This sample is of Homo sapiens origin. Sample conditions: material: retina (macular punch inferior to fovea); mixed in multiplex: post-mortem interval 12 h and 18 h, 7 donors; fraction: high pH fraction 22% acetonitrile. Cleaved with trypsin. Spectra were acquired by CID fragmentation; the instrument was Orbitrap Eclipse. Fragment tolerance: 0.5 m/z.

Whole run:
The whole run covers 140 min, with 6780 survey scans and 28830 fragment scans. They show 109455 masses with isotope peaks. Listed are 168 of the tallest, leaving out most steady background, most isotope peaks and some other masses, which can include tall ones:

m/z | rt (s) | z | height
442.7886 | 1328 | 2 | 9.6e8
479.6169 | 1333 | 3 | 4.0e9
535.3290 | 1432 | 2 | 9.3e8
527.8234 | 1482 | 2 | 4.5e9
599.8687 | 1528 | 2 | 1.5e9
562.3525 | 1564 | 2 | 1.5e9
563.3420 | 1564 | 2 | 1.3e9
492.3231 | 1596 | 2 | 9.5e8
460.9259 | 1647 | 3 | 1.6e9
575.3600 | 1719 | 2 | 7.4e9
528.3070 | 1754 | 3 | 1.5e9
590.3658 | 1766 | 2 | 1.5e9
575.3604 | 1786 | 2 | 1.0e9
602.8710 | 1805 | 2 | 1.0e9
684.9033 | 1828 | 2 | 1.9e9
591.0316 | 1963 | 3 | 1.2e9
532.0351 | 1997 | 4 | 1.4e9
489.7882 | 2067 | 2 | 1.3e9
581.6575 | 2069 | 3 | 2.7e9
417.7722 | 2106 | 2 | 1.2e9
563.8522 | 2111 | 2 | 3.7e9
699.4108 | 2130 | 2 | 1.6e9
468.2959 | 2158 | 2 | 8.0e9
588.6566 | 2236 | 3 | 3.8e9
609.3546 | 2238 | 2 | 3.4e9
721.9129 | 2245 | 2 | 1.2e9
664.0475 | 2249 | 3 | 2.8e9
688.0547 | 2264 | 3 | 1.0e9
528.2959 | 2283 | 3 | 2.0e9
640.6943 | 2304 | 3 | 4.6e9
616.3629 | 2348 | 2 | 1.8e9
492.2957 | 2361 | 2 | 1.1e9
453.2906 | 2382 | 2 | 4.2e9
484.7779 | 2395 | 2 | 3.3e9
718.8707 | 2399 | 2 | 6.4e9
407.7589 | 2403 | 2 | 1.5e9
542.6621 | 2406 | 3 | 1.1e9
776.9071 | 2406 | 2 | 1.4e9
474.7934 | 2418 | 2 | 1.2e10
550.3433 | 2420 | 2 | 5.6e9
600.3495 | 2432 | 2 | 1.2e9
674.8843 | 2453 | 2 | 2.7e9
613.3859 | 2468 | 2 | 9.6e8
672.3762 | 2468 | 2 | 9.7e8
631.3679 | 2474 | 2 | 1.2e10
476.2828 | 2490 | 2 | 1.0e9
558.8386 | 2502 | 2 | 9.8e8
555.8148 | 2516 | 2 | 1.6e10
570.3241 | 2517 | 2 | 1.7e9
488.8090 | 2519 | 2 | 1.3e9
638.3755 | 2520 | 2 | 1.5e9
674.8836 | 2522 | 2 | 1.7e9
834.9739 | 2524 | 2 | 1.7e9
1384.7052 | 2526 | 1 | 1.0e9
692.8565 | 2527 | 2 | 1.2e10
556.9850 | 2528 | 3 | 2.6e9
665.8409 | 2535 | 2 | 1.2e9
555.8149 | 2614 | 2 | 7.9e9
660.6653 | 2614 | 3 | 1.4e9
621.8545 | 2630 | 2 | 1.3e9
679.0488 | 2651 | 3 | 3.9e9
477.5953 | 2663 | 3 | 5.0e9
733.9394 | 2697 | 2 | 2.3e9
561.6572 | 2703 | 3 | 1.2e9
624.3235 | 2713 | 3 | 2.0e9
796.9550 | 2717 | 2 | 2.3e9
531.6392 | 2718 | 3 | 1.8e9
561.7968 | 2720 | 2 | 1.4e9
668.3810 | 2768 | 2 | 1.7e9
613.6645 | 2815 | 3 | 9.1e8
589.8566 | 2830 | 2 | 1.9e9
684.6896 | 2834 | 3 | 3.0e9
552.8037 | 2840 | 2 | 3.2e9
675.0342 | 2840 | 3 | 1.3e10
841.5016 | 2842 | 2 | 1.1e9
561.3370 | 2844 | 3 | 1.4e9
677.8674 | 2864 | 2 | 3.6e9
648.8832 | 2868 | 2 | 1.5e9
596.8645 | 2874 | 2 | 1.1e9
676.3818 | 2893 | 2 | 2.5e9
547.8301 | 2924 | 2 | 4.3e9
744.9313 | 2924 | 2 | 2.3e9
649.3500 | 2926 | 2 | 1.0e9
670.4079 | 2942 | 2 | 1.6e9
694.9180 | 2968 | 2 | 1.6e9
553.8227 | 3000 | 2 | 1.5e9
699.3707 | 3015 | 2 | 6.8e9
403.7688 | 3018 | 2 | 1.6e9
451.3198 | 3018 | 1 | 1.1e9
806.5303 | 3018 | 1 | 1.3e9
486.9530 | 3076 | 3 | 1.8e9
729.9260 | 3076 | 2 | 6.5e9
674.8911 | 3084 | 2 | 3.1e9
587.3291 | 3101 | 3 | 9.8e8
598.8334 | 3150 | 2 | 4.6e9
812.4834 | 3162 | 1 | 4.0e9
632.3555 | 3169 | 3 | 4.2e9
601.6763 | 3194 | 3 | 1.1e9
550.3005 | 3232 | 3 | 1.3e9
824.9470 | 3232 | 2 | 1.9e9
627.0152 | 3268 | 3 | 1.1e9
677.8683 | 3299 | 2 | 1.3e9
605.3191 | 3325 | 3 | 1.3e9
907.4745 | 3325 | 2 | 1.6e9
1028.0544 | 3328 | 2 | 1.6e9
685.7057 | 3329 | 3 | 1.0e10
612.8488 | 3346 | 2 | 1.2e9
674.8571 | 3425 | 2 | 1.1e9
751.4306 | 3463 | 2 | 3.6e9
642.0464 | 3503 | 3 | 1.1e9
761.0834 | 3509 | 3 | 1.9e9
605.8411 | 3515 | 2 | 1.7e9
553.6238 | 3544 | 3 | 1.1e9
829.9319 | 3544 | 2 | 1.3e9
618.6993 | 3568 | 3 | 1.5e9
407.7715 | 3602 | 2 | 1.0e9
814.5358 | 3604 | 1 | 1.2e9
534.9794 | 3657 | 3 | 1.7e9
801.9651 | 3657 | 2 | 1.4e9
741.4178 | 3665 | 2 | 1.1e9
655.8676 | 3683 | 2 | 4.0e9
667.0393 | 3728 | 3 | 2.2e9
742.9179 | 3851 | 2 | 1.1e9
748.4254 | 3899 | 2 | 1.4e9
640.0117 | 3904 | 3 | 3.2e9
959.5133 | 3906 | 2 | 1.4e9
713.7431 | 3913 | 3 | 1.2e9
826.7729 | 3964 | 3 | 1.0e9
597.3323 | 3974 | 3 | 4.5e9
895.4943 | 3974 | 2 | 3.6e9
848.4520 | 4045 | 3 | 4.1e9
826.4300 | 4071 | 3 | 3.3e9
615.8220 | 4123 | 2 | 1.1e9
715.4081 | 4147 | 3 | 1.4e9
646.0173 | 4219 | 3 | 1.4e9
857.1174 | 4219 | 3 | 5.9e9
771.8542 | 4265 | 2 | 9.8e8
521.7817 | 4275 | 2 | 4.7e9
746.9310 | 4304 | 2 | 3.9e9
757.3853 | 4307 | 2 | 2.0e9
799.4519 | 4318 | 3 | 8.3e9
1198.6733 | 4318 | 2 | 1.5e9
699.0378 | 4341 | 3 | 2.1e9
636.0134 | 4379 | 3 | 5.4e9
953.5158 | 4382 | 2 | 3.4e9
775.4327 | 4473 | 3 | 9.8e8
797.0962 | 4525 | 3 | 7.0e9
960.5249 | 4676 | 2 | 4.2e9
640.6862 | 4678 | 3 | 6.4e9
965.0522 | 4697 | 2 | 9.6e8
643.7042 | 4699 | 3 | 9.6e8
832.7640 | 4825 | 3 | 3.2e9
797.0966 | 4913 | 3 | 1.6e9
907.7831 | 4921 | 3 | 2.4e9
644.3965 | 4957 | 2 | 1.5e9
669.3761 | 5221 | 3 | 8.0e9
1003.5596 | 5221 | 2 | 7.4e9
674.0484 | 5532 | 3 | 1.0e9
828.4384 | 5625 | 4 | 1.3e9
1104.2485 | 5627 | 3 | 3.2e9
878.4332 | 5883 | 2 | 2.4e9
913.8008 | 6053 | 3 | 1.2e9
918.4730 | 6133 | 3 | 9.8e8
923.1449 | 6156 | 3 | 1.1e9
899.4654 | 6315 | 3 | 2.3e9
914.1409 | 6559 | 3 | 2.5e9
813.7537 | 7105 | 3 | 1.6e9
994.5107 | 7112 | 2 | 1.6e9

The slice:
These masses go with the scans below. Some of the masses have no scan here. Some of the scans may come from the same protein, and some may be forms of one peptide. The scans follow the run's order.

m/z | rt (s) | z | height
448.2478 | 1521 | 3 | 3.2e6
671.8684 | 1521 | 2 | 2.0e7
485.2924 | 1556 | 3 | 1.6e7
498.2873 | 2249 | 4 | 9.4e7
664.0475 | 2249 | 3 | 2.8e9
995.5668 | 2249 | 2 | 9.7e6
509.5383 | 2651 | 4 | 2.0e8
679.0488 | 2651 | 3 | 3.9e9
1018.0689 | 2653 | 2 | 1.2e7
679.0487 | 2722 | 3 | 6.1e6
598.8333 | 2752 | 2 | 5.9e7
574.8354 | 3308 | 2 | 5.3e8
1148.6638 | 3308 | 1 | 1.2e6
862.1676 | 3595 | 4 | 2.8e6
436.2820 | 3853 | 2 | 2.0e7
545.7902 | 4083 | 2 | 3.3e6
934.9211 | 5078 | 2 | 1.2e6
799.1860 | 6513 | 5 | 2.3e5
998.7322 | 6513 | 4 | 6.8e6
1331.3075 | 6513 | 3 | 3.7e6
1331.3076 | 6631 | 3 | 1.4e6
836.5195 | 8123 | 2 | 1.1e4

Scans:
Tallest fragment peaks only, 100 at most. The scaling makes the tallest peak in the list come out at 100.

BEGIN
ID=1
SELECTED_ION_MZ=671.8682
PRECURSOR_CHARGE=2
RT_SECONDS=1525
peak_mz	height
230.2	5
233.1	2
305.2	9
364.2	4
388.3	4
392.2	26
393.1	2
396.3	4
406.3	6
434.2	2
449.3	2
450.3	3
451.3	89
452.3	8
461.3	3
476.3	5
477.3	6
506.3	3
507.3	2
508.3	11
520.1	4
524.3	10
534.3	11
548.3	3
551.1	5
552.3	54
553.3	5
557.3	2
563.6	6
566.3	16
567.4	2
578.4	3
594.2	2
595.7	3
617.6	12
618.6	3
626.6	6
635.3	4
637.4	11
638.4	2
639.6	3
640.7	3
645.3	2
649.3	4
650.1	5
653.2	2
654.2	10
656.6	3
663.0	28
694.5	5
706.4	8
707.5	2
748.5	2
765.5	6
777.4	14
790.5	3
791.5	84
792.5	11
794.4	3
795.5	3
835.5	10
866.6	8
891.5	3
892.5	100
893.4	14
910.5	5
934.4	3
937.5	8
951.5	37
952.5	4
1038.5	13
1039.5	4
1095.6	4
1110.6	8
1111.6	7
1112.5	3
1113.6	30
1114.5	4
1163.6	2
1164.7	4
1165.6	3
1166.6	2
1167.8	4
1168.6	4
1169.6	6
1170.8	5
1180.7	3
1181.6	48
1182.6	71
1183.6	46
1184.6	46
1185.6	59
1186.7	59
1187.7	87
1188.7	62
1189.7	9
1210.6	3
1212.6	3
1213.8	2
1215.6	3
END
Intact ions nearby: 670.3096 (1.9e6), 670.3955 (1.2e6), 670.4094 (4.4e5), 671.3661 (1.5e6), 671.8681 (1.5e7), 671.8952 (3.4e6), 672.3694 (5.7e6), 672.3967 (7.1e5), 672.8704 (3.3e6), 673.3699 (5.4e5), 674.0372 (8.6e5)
Ranked matches:
#1 [TMTpro]-SC[Carbamidomethyl]PGADK[TMTpro] (confidence 99%)
Source protein: Protein kinase C beta type (PRKCB, P05771) (or a close relative)
Labelled peaks:
m/z 451.3: y1
m/z 566.3: y2
m/z 637.4: y3
m/z 694.5: y4
m/z 791.5: y5
m/z 951.5: y6
m/z 392.2: b1
m/z 552.3: b2
m/z 649.3: b3
m/z 706.4: b4
m/z 777.4: b5
m/z 892.5: b6
m/z 548.3: y2-H2O
m/z 534.3: b2-H2O
m/z 364.2: a1
m/z 524.3: a2
m/z 663.0: precursor-H2O^2+
m/z 393.1: b1 13C
m/z 452.3: y1 13C
m/z 553.3: b2 13C
m/z 567.4: y2 13C
m/z 638.4: y3 13C
m/z 707.5: b4 13C
m/z 792.5: y5 13C
m/z 893.4: b6 13C
m/z 952.5: y6 13C

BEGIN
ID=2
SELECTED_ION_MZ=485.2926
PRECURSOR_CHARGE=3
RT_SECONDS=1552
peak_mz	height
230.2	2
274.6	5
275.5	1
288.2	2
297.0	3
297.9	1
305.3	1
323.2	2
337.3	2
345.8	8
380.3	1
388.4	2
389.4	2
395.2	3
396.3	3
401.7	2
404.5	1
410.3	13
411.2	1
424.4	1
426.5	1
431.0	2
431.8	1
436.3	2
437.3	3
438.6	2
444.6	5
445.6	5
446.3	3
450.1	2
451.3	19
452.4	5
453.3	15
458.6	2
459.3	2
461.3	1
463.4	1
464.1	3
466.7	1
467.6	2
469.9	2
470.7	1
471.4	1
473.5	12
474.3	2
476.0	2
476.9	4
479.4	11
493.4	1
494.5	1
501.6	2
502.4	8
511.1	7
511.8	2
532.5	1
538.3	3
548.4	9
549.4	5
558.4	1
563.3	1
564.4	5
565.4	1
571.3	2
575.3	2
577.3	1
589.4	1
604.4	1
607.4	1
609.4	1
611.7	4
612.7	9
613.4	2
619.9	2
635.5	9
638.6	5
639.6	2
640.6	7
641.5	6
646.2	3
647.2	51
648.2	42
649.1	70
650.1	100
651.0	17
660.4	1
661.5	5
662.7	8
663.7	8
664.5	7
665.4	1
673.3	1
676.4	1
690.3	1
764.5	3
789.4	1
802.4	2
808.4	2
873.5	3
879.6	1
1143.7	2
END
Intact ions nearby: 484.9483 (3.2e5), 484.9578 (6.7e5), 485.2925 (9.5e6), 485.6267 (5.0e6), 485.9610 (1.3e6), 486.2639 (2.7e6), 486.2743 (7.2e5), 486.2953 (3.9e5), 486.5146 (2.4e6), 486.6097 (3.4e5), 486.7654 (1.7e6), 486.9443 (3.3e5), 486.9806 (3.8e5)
Ranked matches:
#1 [TMTpro]-MLPEDIK[TMTpro] (confidence 60%)
#2 [TMTpro]-NRDEAIK[TMTpro] (confidence 20%)
#3 something unlisted (confidence 20%)
More than one sequence is compatible with the scan.
Labelled peaks (best match):
m/z 451.3: y1
m/z 564.4: y2
m/z 453.3: y5^2+
m/z 436.3: b1
m/z 388.4: b4^2+
m/z 502.4: b6^2+
m/z 479.4: precursor-H2O^3+
m/z 452.4: y1 13C
m/z 565.4: y2 13C

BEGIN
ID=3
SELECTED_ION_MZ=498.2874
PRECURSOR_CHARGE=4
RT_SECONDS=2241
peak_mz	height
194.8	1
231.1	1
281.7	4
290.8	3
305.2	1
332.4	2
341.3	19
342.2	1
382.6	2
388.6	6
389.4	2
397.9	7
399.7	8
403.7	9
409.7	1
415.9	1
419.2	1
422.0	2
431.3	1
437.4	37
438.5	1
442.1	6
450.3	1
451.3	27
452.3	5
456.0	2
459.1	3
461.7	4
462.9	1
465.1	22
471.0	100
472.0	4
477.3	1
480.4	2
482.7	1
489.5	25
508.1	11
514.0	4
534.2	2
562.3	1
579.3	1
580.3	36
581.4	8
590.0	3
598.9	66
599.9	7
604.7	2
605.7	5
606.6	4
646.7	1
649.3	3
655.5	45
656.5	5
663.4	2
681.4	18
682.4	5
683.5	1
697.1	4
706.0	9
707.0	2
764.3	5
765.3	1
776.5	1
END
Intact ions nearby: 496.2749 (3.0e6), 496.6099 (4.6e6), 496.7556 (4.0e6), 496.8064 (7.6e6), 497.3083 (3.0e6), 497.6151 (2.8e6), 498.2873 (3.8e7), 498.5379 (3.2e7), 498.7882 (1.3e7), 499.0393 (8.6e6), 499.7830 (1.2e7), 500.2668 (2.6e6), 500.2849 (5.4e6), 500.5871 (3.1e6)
Ranked matches:
#1 [TMTpro]-NDDDK[TMTpro]LTEK[TMTpro] (confidence 99%)
Source protein: Recoverin (RCVRN, P35243)
Labelled peaks:
m/z 451.3: y1
m/z 580.3: y2
m/z 290.8: y2^2+
m/z 681.4: y3
m/z 341.3: y3^2+
m/z 397.9: y4^2+
m/z 649.3: b3
m/z 764.3: b4
m/z 598.9: b5^2+
m/z 655.5: b6^2+
m/z 706.0: b7^2+
m/z 403.7: y5-H2O^3+
m/z 452.3: y1 13C
m/z 581.4: y2 13C
m/z 682.4: y3 13C
m/z 765.3: b4 13C

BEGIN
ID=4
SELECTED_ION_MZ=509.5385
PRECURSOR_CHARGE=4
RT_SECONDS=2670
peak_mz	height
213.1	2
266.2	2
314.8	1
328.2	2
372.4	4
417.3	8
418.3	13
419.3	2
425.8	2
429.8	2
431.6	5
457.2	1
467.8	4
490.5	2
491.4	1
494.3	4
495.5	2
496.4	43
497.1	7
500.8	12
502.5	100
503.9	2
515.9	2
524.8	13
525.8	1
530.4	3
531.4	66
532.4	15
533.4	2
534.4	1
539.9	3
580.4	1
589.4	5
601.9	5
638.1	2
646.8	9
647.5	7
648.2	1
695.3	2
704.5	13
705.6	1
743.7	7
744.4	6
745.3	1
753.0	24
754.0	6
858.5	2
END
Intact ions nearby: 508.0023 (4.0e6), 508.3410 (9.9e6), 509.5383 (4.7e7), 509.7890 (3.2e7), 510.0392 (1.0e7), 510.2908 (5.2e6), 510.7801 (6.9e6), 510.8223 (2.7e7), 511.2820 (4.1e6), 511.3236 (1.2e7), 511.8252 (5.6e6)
Ranked matches:
#1 [TMTpro]-LLPDDENTPEK[TMTpro]R (confidence 99%)
Source protein: Recoverin (RCVRN, P35243)
Labelled peaks:
m/z 417.3: y4^2+
m/z 467.8: y5^2+
m/z 524.8: y6^2+
m/z 646.8: y8^2+
m/z 704.5: y9^2+
m/z 753.0: y10^2+
m/z 502.5: y10^3+
m/z 418.3: b1
m/z 531.4: b2
m/z 494.3: b6^2+
m/z 601.9: b8^2+
m/z 496.4: y10-H2O^3+
m/z 419.3: b1 13C
m/z 532.4: b2 13C

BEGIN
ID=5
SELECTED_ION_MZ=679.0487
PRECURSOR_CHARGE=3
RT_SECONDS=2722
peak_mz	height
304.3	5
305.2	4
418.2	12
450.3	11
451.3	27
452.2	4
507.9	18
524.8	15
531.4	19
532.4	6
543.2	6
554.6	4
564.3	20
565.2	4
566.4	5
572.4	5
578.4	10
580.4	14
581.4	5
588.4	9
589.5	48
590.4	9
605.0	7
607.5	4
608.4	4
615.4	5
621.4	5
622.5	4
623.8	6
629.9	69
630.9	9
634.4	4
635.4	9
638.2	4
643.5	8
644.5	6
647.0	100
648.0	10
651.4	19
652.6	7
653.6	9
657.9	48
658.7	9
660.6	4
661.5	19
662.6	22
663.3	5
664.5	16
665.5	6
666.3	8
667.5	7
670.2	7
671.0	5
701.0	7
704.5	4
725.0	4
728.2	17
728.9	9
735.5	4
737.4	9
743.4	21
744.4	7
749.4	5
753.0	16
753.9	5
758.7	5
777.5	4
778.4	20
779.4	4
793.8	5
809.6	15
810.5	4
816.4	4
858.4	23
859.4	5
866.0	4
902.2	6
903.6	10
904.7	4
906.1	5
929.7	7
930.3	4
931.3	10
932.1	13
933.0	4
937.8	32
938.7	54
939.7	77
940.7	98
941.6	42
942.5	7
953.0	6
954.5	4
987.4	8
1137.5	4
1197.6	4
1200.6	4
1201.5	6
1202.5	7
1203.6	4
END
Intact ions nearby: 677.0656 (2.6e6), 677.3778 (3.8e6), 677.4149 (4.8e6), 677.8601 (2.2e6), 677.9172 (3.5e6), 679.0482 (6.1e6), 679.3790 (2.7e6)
The same neutral mass as scan 4, in a different charge state. Shared peaks include that scan's b1, b2, y6^2+, y8^2+, y9^2+ and y10^2+.
Ranked matches:
#1 [TMTpro]-LLPDDENTPEK[TMTpro]R (confidence 99%)
Source protein: Recoverin (RCVRN, P35243)
Labelled peaks:
m/z 607.5: y2
m/z 524.8: y6^2+
m/z 589.5: y7^2+
m/z 647.0: y8^2+
m/z 704.5: y9^2+
m/z 753.0: y10^2+
m/z 809.6: y11^2+
m/z 418.2: b1
m/z 531.4: b2
m/z 743.4: b4
m/z 858.4: b5
m/z 987.4: b6
m/z 1202.5: b8
m/z 931.3: b11^2+
m/z 580.4: y7-H2O^2+
m/z 532.4: b2 13C
m/z 744.4: b4 13C
m/z 859.4: b5 13C
m/z 1203.6: b8 13C

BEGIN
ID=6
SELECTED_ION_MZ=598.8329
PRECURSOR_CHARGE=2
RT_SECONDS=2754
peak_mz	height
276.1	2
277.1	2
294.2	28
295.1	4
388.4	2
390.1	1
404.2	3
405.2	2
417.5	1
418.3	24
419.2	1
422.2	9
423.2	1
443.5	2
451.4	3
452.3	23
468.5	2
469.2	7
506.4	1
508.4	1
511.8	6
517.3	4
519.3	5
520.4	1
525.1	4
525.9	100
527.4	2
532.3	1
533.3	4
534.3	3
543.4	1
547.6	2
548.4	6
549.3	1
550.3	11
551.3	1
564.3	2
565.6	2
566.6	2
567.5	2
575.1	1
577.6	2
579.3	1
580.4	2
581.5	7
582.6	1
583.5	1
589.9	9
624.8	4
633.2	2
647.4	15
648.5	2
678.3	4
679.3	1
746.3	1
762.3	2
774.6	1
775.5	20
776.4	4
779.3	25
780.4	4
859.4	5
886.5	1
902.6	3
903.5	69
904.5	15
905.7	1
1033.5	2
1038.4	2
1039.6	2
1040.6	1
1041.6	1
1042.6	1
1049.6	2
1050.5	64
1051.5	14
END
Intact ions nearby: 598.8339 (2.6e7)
Ranked matches:
#1 [TMTpro]-ITQQQFQ (confidence 99%)
Source protein: Recoverin (RCVRN, P35243)
Labelled peaks:
m/z 294.2: y2
m/z 422.2: y3
m/z 550.3: y4
m/z 678.3: y5
m/z 779.3: y6
m/z 418.3: b1
m/z 519.3: b2
m/z 647.4: b3
m/z 775.5: b4
m/z 903.5: b5
m/z 1050.5: b6
m/z 277.1: y2-NH3
m/z 404.2: y3-H2O
m/z 589.9: precursor-H2O^2+
m/z 419.2: b1 13C
m/z 423.2: y3 13C
m/z 520.4: b2 13C
m/z 551.3: y4 13C
m/z 648.5: b3 13C
m/z 679.3: y5 13C
m/z 776.4: b4 13C
m/z 780.4: y6 13C
m/z 904.5: b5 13C
m/z 1051.5: b6 13C

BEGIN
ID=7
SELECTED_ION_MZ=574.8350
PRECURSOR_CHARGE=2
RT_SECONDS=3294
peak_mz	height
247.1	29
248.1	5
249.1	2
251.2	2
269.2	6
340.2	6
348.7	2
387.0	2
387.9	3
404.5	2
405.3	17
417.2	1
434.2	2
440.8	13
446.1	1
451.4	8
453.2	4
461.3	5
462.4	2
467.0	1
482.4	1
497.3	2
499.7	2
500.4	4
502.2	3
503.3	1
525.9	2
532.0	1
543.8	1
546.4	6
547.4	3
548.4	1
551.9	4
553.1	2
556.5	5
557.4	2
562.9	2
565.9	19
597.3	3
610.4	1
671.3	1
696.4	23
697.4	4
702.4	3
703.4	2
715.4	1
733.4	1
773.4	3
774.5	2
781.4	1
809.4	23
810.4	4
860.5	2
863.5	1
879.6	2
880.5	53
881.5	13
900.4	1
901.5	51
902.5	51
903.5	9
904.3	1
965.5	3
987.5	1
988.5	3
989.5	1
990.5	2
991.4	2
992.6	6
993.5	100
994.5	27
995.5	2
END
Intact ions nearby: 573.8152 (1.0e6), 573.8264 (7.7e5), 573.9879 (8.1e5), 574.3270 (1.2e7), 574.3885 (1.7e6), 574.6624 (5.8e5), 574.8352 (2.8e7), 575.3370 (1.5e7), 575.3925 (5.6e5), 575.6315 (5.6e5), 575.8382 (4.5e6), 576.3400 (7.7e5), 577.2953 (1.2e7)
Ranked matches:
#1 [TMTpro]-EYVIALH (confidence 99%)
Source protein: Recoverin (RCVRN, P35243)
Labelled peaks:
m/z 269.2: y2
m/z 340.2: y3
m/z 453.2: y4
m/z 434.2: b1
m/z 597.3: b2
m/z 696.4: b3
m/z 809.4: b4
m/z 880.5: b5
m/z 993.5: b6
m/z 965.5: a6
m/z 565.9: precursor-H2O^2+
m/z 810.4: b4 13C
m/z 881.5: b5 13C
m/z 994.5: b6 13C

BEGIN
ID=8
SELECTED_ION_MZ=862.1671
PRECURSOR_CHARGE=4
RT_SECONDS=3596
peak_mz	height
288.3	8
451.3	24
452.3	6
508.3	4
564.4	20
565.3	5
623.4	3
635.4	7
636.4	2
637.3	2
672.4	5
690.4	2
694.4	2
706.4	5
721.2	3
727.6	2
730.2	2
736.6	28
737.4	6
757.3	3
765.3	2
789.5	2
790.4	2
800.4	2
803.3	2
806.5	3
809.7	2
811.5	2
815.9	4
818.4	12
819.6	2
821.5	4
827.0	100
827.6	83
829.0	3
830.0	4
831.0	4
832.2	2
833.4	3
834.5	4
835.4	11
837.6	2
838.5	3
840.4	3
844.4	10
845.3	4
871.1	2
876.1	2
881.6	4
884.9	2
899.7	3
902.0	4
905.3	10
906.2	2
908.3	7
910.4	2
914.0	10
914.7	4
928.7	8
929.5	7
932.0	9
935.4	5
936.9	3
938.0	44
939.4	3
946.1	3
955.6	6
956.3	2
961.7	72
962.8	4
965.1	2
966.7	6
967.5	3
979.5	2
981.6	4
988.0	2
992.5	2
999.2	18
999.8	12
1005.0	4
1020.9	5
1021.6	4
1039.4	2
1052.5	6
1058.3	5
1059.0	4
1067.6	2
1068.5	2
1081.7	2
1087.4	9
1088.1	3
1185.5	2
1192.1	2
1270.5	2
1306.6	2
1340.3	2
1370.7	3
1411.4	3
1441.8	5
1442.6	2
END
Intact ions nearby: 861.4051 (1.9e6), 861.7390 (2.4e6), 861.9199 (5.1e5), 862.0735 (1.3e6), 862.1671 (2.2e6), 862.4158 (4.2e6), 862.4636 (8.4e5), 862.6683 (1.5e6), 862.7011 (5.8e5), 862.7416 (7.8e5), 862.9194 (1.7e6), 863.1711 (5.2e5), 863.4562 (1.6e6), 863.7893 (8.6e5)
Ranked matches:
#1 [TMTpro]-FTDK[TMTpro]DQQPSGS[Phospho]EGEDDDAEAALK[TMTpro] (confidence 55%)
#2 [TMTpro]-FTDK[TMTpro]DQQPS[Phospho]GSEGEDDDAEAALK[TMTpro] (confidence 40%)
The peaks do not settle the modification site.
Source protein: THUMP domain-containing protein 1 (THUMPD1, Q9NXG2)
Labelled peaks (best match):
m/z 451.3: y1
m/z 564.4: y2
m/z 635.4: y3
m/z 706.4: y4
m/z 835.4: y5
m/z 1021.6: y7
m/z 999.2: y22^3+
m/z 736.6: b7^2+
m/z 1005.0: b12^2+
m/z 1270.5: b17^2+
m/z 1370.7: b19^2+
m/z 1441.8: b21^2+
m/z 818.4: y13-H3PO4^2+ or y5-NH3
m/z 932.0: b11-NH3^2+ or b11-H2O^2+
m/z 565.3: y2 13C
m/z 636.4: y3 13C

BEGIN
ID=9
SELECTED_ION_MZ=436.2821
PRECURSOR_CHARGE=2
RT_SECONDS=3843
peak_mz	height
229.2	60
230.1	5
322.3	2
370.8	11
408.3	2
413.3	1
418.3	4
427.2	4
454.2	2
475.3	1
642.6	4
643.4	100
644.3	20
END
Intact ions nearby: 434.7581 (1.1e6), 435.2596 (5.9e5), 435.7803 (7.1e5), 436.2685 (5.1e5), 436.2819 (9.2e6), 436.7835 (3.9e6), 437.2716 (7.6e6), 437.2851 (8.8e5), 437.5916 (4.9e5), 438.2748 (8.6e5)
Ranked matches: not identified

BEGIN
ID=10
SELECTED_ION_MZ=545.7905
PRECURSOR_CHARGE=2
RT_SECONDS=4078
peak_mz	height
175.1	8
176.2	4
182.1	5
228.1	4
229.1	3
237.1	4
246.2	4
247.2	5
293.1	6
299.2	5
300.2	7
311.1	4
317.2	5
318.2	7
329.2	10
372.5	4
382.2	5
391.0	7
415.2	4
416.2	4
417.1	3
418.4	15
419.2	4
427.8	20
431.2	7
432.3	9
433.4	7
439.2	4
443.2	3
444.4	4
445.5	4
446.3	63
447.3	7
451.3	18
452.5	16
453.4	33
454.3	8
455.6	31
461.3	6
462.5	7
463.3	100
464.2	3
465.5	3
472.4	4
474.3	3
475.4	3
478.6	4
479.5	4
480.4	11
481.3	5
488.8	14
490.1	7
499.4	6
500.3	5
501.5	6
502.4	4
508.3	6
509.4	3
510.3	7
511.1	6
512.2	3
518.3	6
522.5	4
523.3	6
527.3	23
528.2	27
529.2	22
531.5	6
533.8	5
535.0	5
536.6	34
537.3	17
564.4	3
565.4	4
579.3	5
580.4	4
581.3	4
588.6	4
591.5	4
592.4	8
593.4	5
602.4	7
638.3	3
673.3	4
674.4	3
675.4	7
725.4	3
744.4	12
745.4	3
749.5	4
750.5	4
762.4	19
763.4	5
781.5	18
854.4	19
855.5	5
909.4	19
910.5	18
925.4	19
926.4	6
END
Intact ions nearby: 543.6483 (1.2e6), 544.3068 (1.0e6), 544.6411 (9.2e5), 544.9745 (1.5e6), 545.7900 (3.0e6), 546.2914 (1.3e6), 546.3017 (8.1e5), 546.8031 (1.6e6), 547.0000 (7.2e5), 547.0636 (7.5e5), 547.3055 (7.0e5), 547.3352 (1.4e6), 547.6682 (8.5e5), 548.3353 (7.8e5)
Ranked matches:
#1 [TMTpro]-LYGSEAF (confidence 75%)
#2 something unlisted (confidence 25%)
Source protein: Alpha-1-antichymotrypsin (SERPINA3, P01011), if the peptide is right
Labelled peaks:
m/z 237.1: y2
m/z 453.4: y4
m/z 510.3: y5
m/z 673.3: y6
m/z 418.4: b1
m/z 638.3: b3
m/z 725.4: b4
m/z 854.4: b5
m/z 925.4: b6
m/z 536.6: precursor-H2O^2+
m/z 454.3: y4 13C
m/z 855.5: b5 13C
m/z 926.4: b6 13C

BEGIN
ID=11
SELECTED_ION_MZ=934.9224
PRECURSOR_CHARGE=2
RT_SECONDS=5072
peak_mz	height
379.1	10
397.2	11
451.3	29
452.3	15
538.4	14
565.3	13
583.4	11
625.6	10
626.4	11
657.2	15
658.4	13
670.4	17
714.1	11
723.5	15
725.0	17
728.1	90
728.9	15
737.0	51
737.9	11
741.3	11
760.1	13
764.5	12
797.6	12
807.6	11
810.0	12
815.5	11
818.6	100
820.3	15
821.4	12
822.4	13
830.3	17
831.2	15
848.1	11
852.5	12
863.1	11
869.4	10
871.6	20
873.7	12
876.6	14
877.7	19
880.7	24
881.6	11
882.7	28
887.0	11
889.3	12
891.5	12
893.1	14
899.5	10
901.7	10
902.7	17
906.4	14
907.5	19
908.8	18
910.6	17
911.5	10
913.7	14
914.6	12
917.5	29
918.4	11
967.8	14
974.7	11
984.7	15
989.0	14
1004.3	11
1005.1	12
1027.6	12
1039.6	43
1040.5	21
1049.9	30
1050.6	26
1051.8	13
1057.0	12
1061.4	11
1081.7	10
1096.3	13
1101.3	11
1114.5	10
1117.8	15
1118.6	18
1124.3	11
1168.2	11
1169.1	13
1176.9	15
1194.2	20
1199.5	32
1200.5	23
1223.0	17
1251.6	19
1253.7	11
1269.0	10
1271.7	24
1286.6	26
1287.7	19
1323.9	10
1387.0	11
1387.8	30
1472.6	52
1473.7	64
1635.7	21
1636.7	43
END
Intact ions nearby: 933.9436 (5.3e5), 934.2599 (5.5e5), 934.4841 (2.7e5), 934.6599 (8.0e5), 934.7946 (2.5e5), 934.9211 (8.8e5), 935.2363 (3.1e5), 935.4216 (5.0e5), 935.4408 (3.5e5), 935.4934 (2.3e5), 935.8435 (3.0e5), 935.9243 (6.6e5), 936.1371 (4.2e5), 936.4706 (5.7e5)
Ranked matches:
#1 [TMTpro]-FSEEELC[Carbamidomethyl]SWYQS (confidence 80%)
#2 something unlisted (confidence 20%)
Source protein: Recoverin (RCVRN, P35243), if the peptide is right
Labelled peaks:
m/z 397.2: y3
m/z 583.4: y4
m/z 670.4: y5
m/z 830.3: y6
m/z 1039.6: b6
m/z 1199.5: b7
m/z 1286.6: b8
m/z 1472.6: b9
m/z 1635.7: b10
m/z 379.1: y3-H2O
m/z 1040.5: b6 13C
m/z 1200.5: b7 13C
m/z 1287.7: b8 13C

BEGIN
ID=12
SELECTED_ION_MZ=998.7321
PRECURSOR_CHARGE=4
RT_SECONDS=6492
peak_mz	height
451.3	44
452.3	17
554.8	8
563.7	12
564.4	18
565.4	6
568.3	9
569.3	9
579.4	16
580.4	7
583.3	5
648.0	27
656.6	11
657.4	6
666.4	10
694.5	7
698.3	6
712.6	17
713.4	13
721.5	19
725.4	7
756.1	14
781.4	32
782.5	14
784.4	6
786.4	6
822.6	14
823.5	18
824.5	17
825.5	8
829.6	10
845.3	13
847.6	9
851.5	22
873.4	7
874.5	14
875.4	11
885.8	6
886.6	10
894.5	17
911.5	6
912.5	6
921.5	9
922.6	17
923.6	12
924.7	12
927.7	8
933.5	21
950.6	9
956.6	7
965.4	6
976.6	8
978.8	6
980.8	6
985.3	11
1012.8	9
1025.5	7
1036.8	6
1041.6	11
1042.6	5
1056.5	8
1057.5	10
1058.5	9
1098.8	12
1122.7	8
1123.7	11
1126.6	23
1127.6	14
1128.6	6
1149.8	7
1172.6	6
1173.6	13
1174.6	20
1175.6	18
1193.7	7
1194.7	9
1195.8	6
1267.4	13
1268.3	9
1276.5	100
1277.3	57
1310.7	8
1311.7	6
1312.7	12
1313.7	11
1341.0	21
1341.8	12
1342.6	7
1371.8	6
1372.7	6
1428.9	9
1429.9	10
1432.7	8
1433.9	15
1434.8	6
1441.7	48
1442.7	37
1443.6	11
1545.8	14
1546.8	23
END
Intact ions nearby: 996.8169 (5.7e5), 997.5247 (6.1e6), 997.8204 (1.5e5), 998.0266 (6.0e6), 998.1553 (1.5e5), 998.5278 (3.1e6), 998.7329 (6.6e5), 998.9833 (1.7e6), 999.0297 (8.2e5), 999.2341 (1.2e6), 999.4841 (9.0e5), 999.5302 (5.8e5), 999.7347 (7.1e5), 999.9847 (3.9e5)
Ranked matches:
#1 [TMTpro]-GFTDADNTWEPEENLDC[Carbamidomethyl]PELIEAFLN[Deamidated]SQK[TMTpro] (confidence 95%)
Source protein: Chromobox protein homolog 3 (CBX3, Q13185)
Labelled peaks:
m/z 451.3: y1
m/z 579.4: y2
m/z 666.4: y3
m/z 781.4: y4
m/z 894.5: y5
m/z 1041.6: y6
m/z 847.6: y12^2+
m/z 985.3: y14^2+
m/z 1098.8: y16^2+
m/z 1276.5: y19^2+
m/z 1341.0: y20^2+
m/z 1433.9: y21^2+
m/z 725.4: b4
m/z 911.5: b6
m/z 1025.5: b7
m/z 1126.6: b8
m/z 1312.7: b9
m/z 1441.7: b10
m/z 1012.8: b15^2+
m/z 1310.7: b20-H2O^2+
m/z 452.3: y1 13C
m/z 580.4: y2 13C
m/z 782.5: y4 13C
m/z 1042.6: y6 13C
m/z 1127.6: b8 13C
m/z 1313.7: b9 13C
m/z 1442.7: b10 13C

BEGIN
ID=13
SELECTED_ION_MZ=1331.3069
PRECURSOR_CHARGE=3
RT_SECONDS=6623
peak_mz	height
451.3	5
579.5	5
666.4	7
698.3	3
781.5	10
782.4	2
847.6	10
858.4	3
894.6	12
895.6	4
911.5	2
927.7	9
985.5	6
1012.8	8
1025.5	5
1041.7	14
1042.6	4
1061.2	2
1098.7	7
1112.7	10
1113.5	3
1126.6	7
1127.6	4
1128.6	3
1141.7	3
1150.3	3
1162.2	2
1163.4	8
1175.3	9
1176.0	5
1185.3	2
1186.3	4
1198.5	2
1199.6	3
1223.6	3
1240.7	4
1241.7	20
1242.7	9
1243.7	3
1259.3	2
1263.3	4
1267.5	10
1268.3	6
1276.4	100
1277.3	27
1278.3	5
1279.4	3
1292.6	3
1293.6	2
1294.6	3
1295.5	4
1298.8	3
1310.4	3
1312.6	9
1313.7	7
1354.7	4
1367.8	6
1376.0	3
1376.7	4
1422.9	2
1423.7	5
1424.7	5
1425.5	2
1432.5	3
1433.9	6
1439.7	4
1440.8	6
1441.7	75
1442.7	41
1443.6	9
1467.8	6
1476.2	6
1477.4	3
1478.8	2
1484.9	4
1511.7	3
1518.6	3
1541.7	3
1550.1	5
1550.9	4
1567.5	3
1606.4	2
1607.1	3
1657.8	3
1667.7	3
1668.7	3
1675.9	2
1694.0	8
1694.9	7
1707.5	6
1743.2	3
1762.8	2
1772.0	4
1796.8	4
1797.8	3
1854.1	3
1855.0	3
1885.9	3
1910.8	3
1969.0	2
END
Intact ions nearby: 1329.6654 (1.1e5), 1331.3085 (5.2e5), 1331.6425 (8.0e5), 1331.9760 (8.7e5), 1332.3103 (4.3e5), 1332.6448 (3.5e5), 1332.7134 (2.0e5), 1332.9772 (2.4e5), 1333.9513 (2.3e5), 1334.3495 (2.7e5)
Same neutral mass as scan 12, at another charge, but 2 min later. The peaks in common include scan 12's b10, y1, y2, y3, y4, y5, y12^2+ and y19^2+.
Ranked matches:
#1 [TMTpro]-GFTDADNTWEPEENLDC[Carbamidomethyl]PELIEAFLN[Deamidated]SQK[TMTpro] (confidence 98%)
Source protein: Chromobox protein homolog 3 (CBX3, Q13185)
Labelled peaks:
m/z 451.3: y1
m/z 579.5: y2
m/z 666.4: y3
m/z 781.5: y4
m/z 894.6: y5
m/z 1112.7: y7
m/z 1241.7: y8
m/z 1354.7: y9
m/z 1694.0: y12
m/z 847.6: y12^2+
m/z 1854.1: y13
m/z 927.7: y13^2+
m/z 1969.0: y14
m/z 1163.4: y17^2+
m/z 1276.4: y19^2+
m/z 911.5: b6
m/z 1025.5: b7
m/z 1126.6: b8
m/z 1312.6: b9
m/z 1441.7: b10
m/z 1796.8: b13
m/z 1910.8: b14
m/z 1440.8: b22^2+
m/z 1606.4: b25^2+
m/z 1675.9: y12-H2O
m/z 1294.6: b9-H2O
m/z 1423.7: b10-H2O
m/z 1041.7: y6 or y15^2+
m/z 1267.5: y19-H2O^2+ or y19-NH3^2+
m/z 782.4: y4 13C
m/z 895.6: y5 13C
m/z 1113.5: y7 13C
m/z 1127.6: b8 13C
m/z 1242.7: y8 13C
m/z 1313.7: b9 13C
m/z 1442.7: b10 13C
m/z 1694.9: y12 13C
m/z 1797.8: b13 13C
m/z 1855.0: y13 13C

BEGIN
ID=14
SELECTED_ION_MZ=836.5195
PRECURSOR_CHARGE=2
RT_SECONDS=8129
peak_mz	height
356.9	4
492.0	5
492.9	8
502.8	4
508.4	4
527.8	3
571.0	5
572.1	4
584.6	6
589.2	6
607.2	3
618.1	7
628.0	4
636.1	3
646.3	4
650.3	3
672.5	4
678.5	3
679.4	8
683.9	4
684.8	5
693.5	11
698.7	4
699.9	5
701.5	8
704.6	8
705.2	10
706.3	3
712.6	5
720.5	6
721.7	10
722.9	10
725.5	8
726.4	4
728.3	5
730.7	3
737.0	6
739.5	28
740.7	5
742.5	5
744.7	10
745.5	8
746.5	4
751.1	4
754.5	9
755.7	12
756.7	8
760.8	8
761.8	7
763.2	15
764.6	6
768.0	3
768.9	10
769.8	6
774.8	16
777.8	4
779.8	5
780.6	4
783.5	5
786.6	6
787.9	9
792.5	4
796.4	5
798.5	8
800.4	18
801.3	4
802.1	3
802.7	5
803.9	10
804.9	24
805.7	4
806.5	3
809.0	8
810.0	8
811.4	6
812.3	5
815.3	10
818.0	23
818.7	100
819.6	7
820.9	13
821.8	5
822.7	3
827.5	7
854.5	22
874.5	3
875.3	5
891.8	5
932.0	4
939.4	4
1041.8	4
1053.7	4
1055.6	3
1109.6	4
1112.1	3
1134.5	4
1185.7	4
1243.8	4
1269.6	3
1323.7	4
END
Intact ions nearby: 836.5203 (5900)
Ranked matches: unassigned

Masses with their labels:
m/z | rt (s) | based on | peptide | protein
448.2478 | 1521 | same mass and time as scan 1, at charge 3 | [TMTpro]-SC[Carbamidomethyl]PGADK[TMTpro] | PRKCB (or a close relative)
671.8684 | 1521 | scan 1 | [TMTpro]-SC[Carbamidomethyl]PGADK[TMTpro] | PRKCB (or a close relative)
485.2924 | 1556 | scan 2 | [TMTpro]-MLPEDIK[TMTpro] (uncertain) | -
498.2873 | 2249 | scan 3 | [TMTpro]-NDDDK[TMTpro]LTEK[TMTpro] | RCVRN
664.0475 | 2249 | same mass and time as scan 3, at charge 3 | [TMTpro]-NDDDK[TMTpro]LTEK[TMTpro] | RCVRN
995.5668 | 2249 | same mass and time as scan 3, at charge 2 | [TMTpro]-NDDDK[TMTpro]LTEK[TMTpro] | RCVRN
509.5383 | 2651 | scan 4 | [TMTpro]-LLPDDENTPEK[TMTpro]R | RCVRN
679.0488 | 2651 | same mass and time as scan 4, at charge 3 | [TMTpro]-LLPDDENTPEK[TMTpro]R | RCVRN
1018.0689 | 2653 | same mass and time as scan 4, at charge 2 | [TMTpro]-LLPDDENTPEK[TMTpro]R | RCVRN
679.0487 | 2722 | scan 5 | [TMTpro]-LLPDDENTPEK[TMTpro]R | RCVRN
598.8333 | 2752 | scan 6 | [TMTpro]-ITQQQFQ | RCVRN
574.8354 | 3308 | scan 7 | [TMTpro]-EYVIALH | RCVRN
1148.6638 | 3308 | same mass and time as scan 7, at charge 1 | [TMTpro]-EYVIALH | RCVRN
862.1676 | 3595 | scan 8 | [TMTpro]-FTDK[TMTpro]DQQPSGS[Phospho]EGEDDDAEAALK[TMTpro] (site uncertain) | THUMPD1
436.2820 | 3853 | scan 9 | unassigned | -
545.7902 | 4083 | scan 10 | [TMTpro]-LYGSEAF (uncertain) | SERPINA3, if the peptide is right
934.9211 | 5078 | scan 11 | [TMTpro]-FSEEELC[Carbamidomethyl]SWYQS (uncertain) | RCVRN, if the peptide is right
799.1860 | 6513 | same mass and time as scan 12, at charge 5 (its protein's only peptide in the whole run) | [TMTpro]-GFTDADNTWEPEENLDC[Carbamidomethyl]PELIEAFLN[Deamidated]SQK[TMTpro] | CBX3 (rests on one peptide)
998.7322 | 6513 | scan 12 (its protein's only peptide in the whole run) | [TMTpro]-GFTDADNTWEPEENLDC[Carbamidomethyl]PELIEAFLN[Deamidated]SQK[TMTpro] | CBX3 (rests on one peptide)
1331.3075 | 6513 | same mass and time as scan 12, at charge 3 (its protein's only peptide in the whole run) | [TMTpro]-GFTDADNTWEPEENLDC[Carbamidomethyl]PELIEAFLN[Deamidated]SQK[TMTpro] | CBX3 (rests on one peptide)
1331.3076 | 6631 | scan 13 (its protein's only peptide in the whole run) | [TMTpro]-GFTDADNTWEPEENLDC[Carbamidomethyl]PELIEAFLN[Deamidated]SQK[TMTpro] | CBX3 (rests on one peptide)
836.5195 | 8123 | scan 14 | unassigned | -

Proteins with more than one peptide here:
- Scans 3, 4, 5, 6 and 7: 4 peptides of Recoverin (RCVRN, P35243). These scans cover residues 44-50, 85-91, 140-151 and 162-170 of its 200 residues. Scan 11 may belong here too.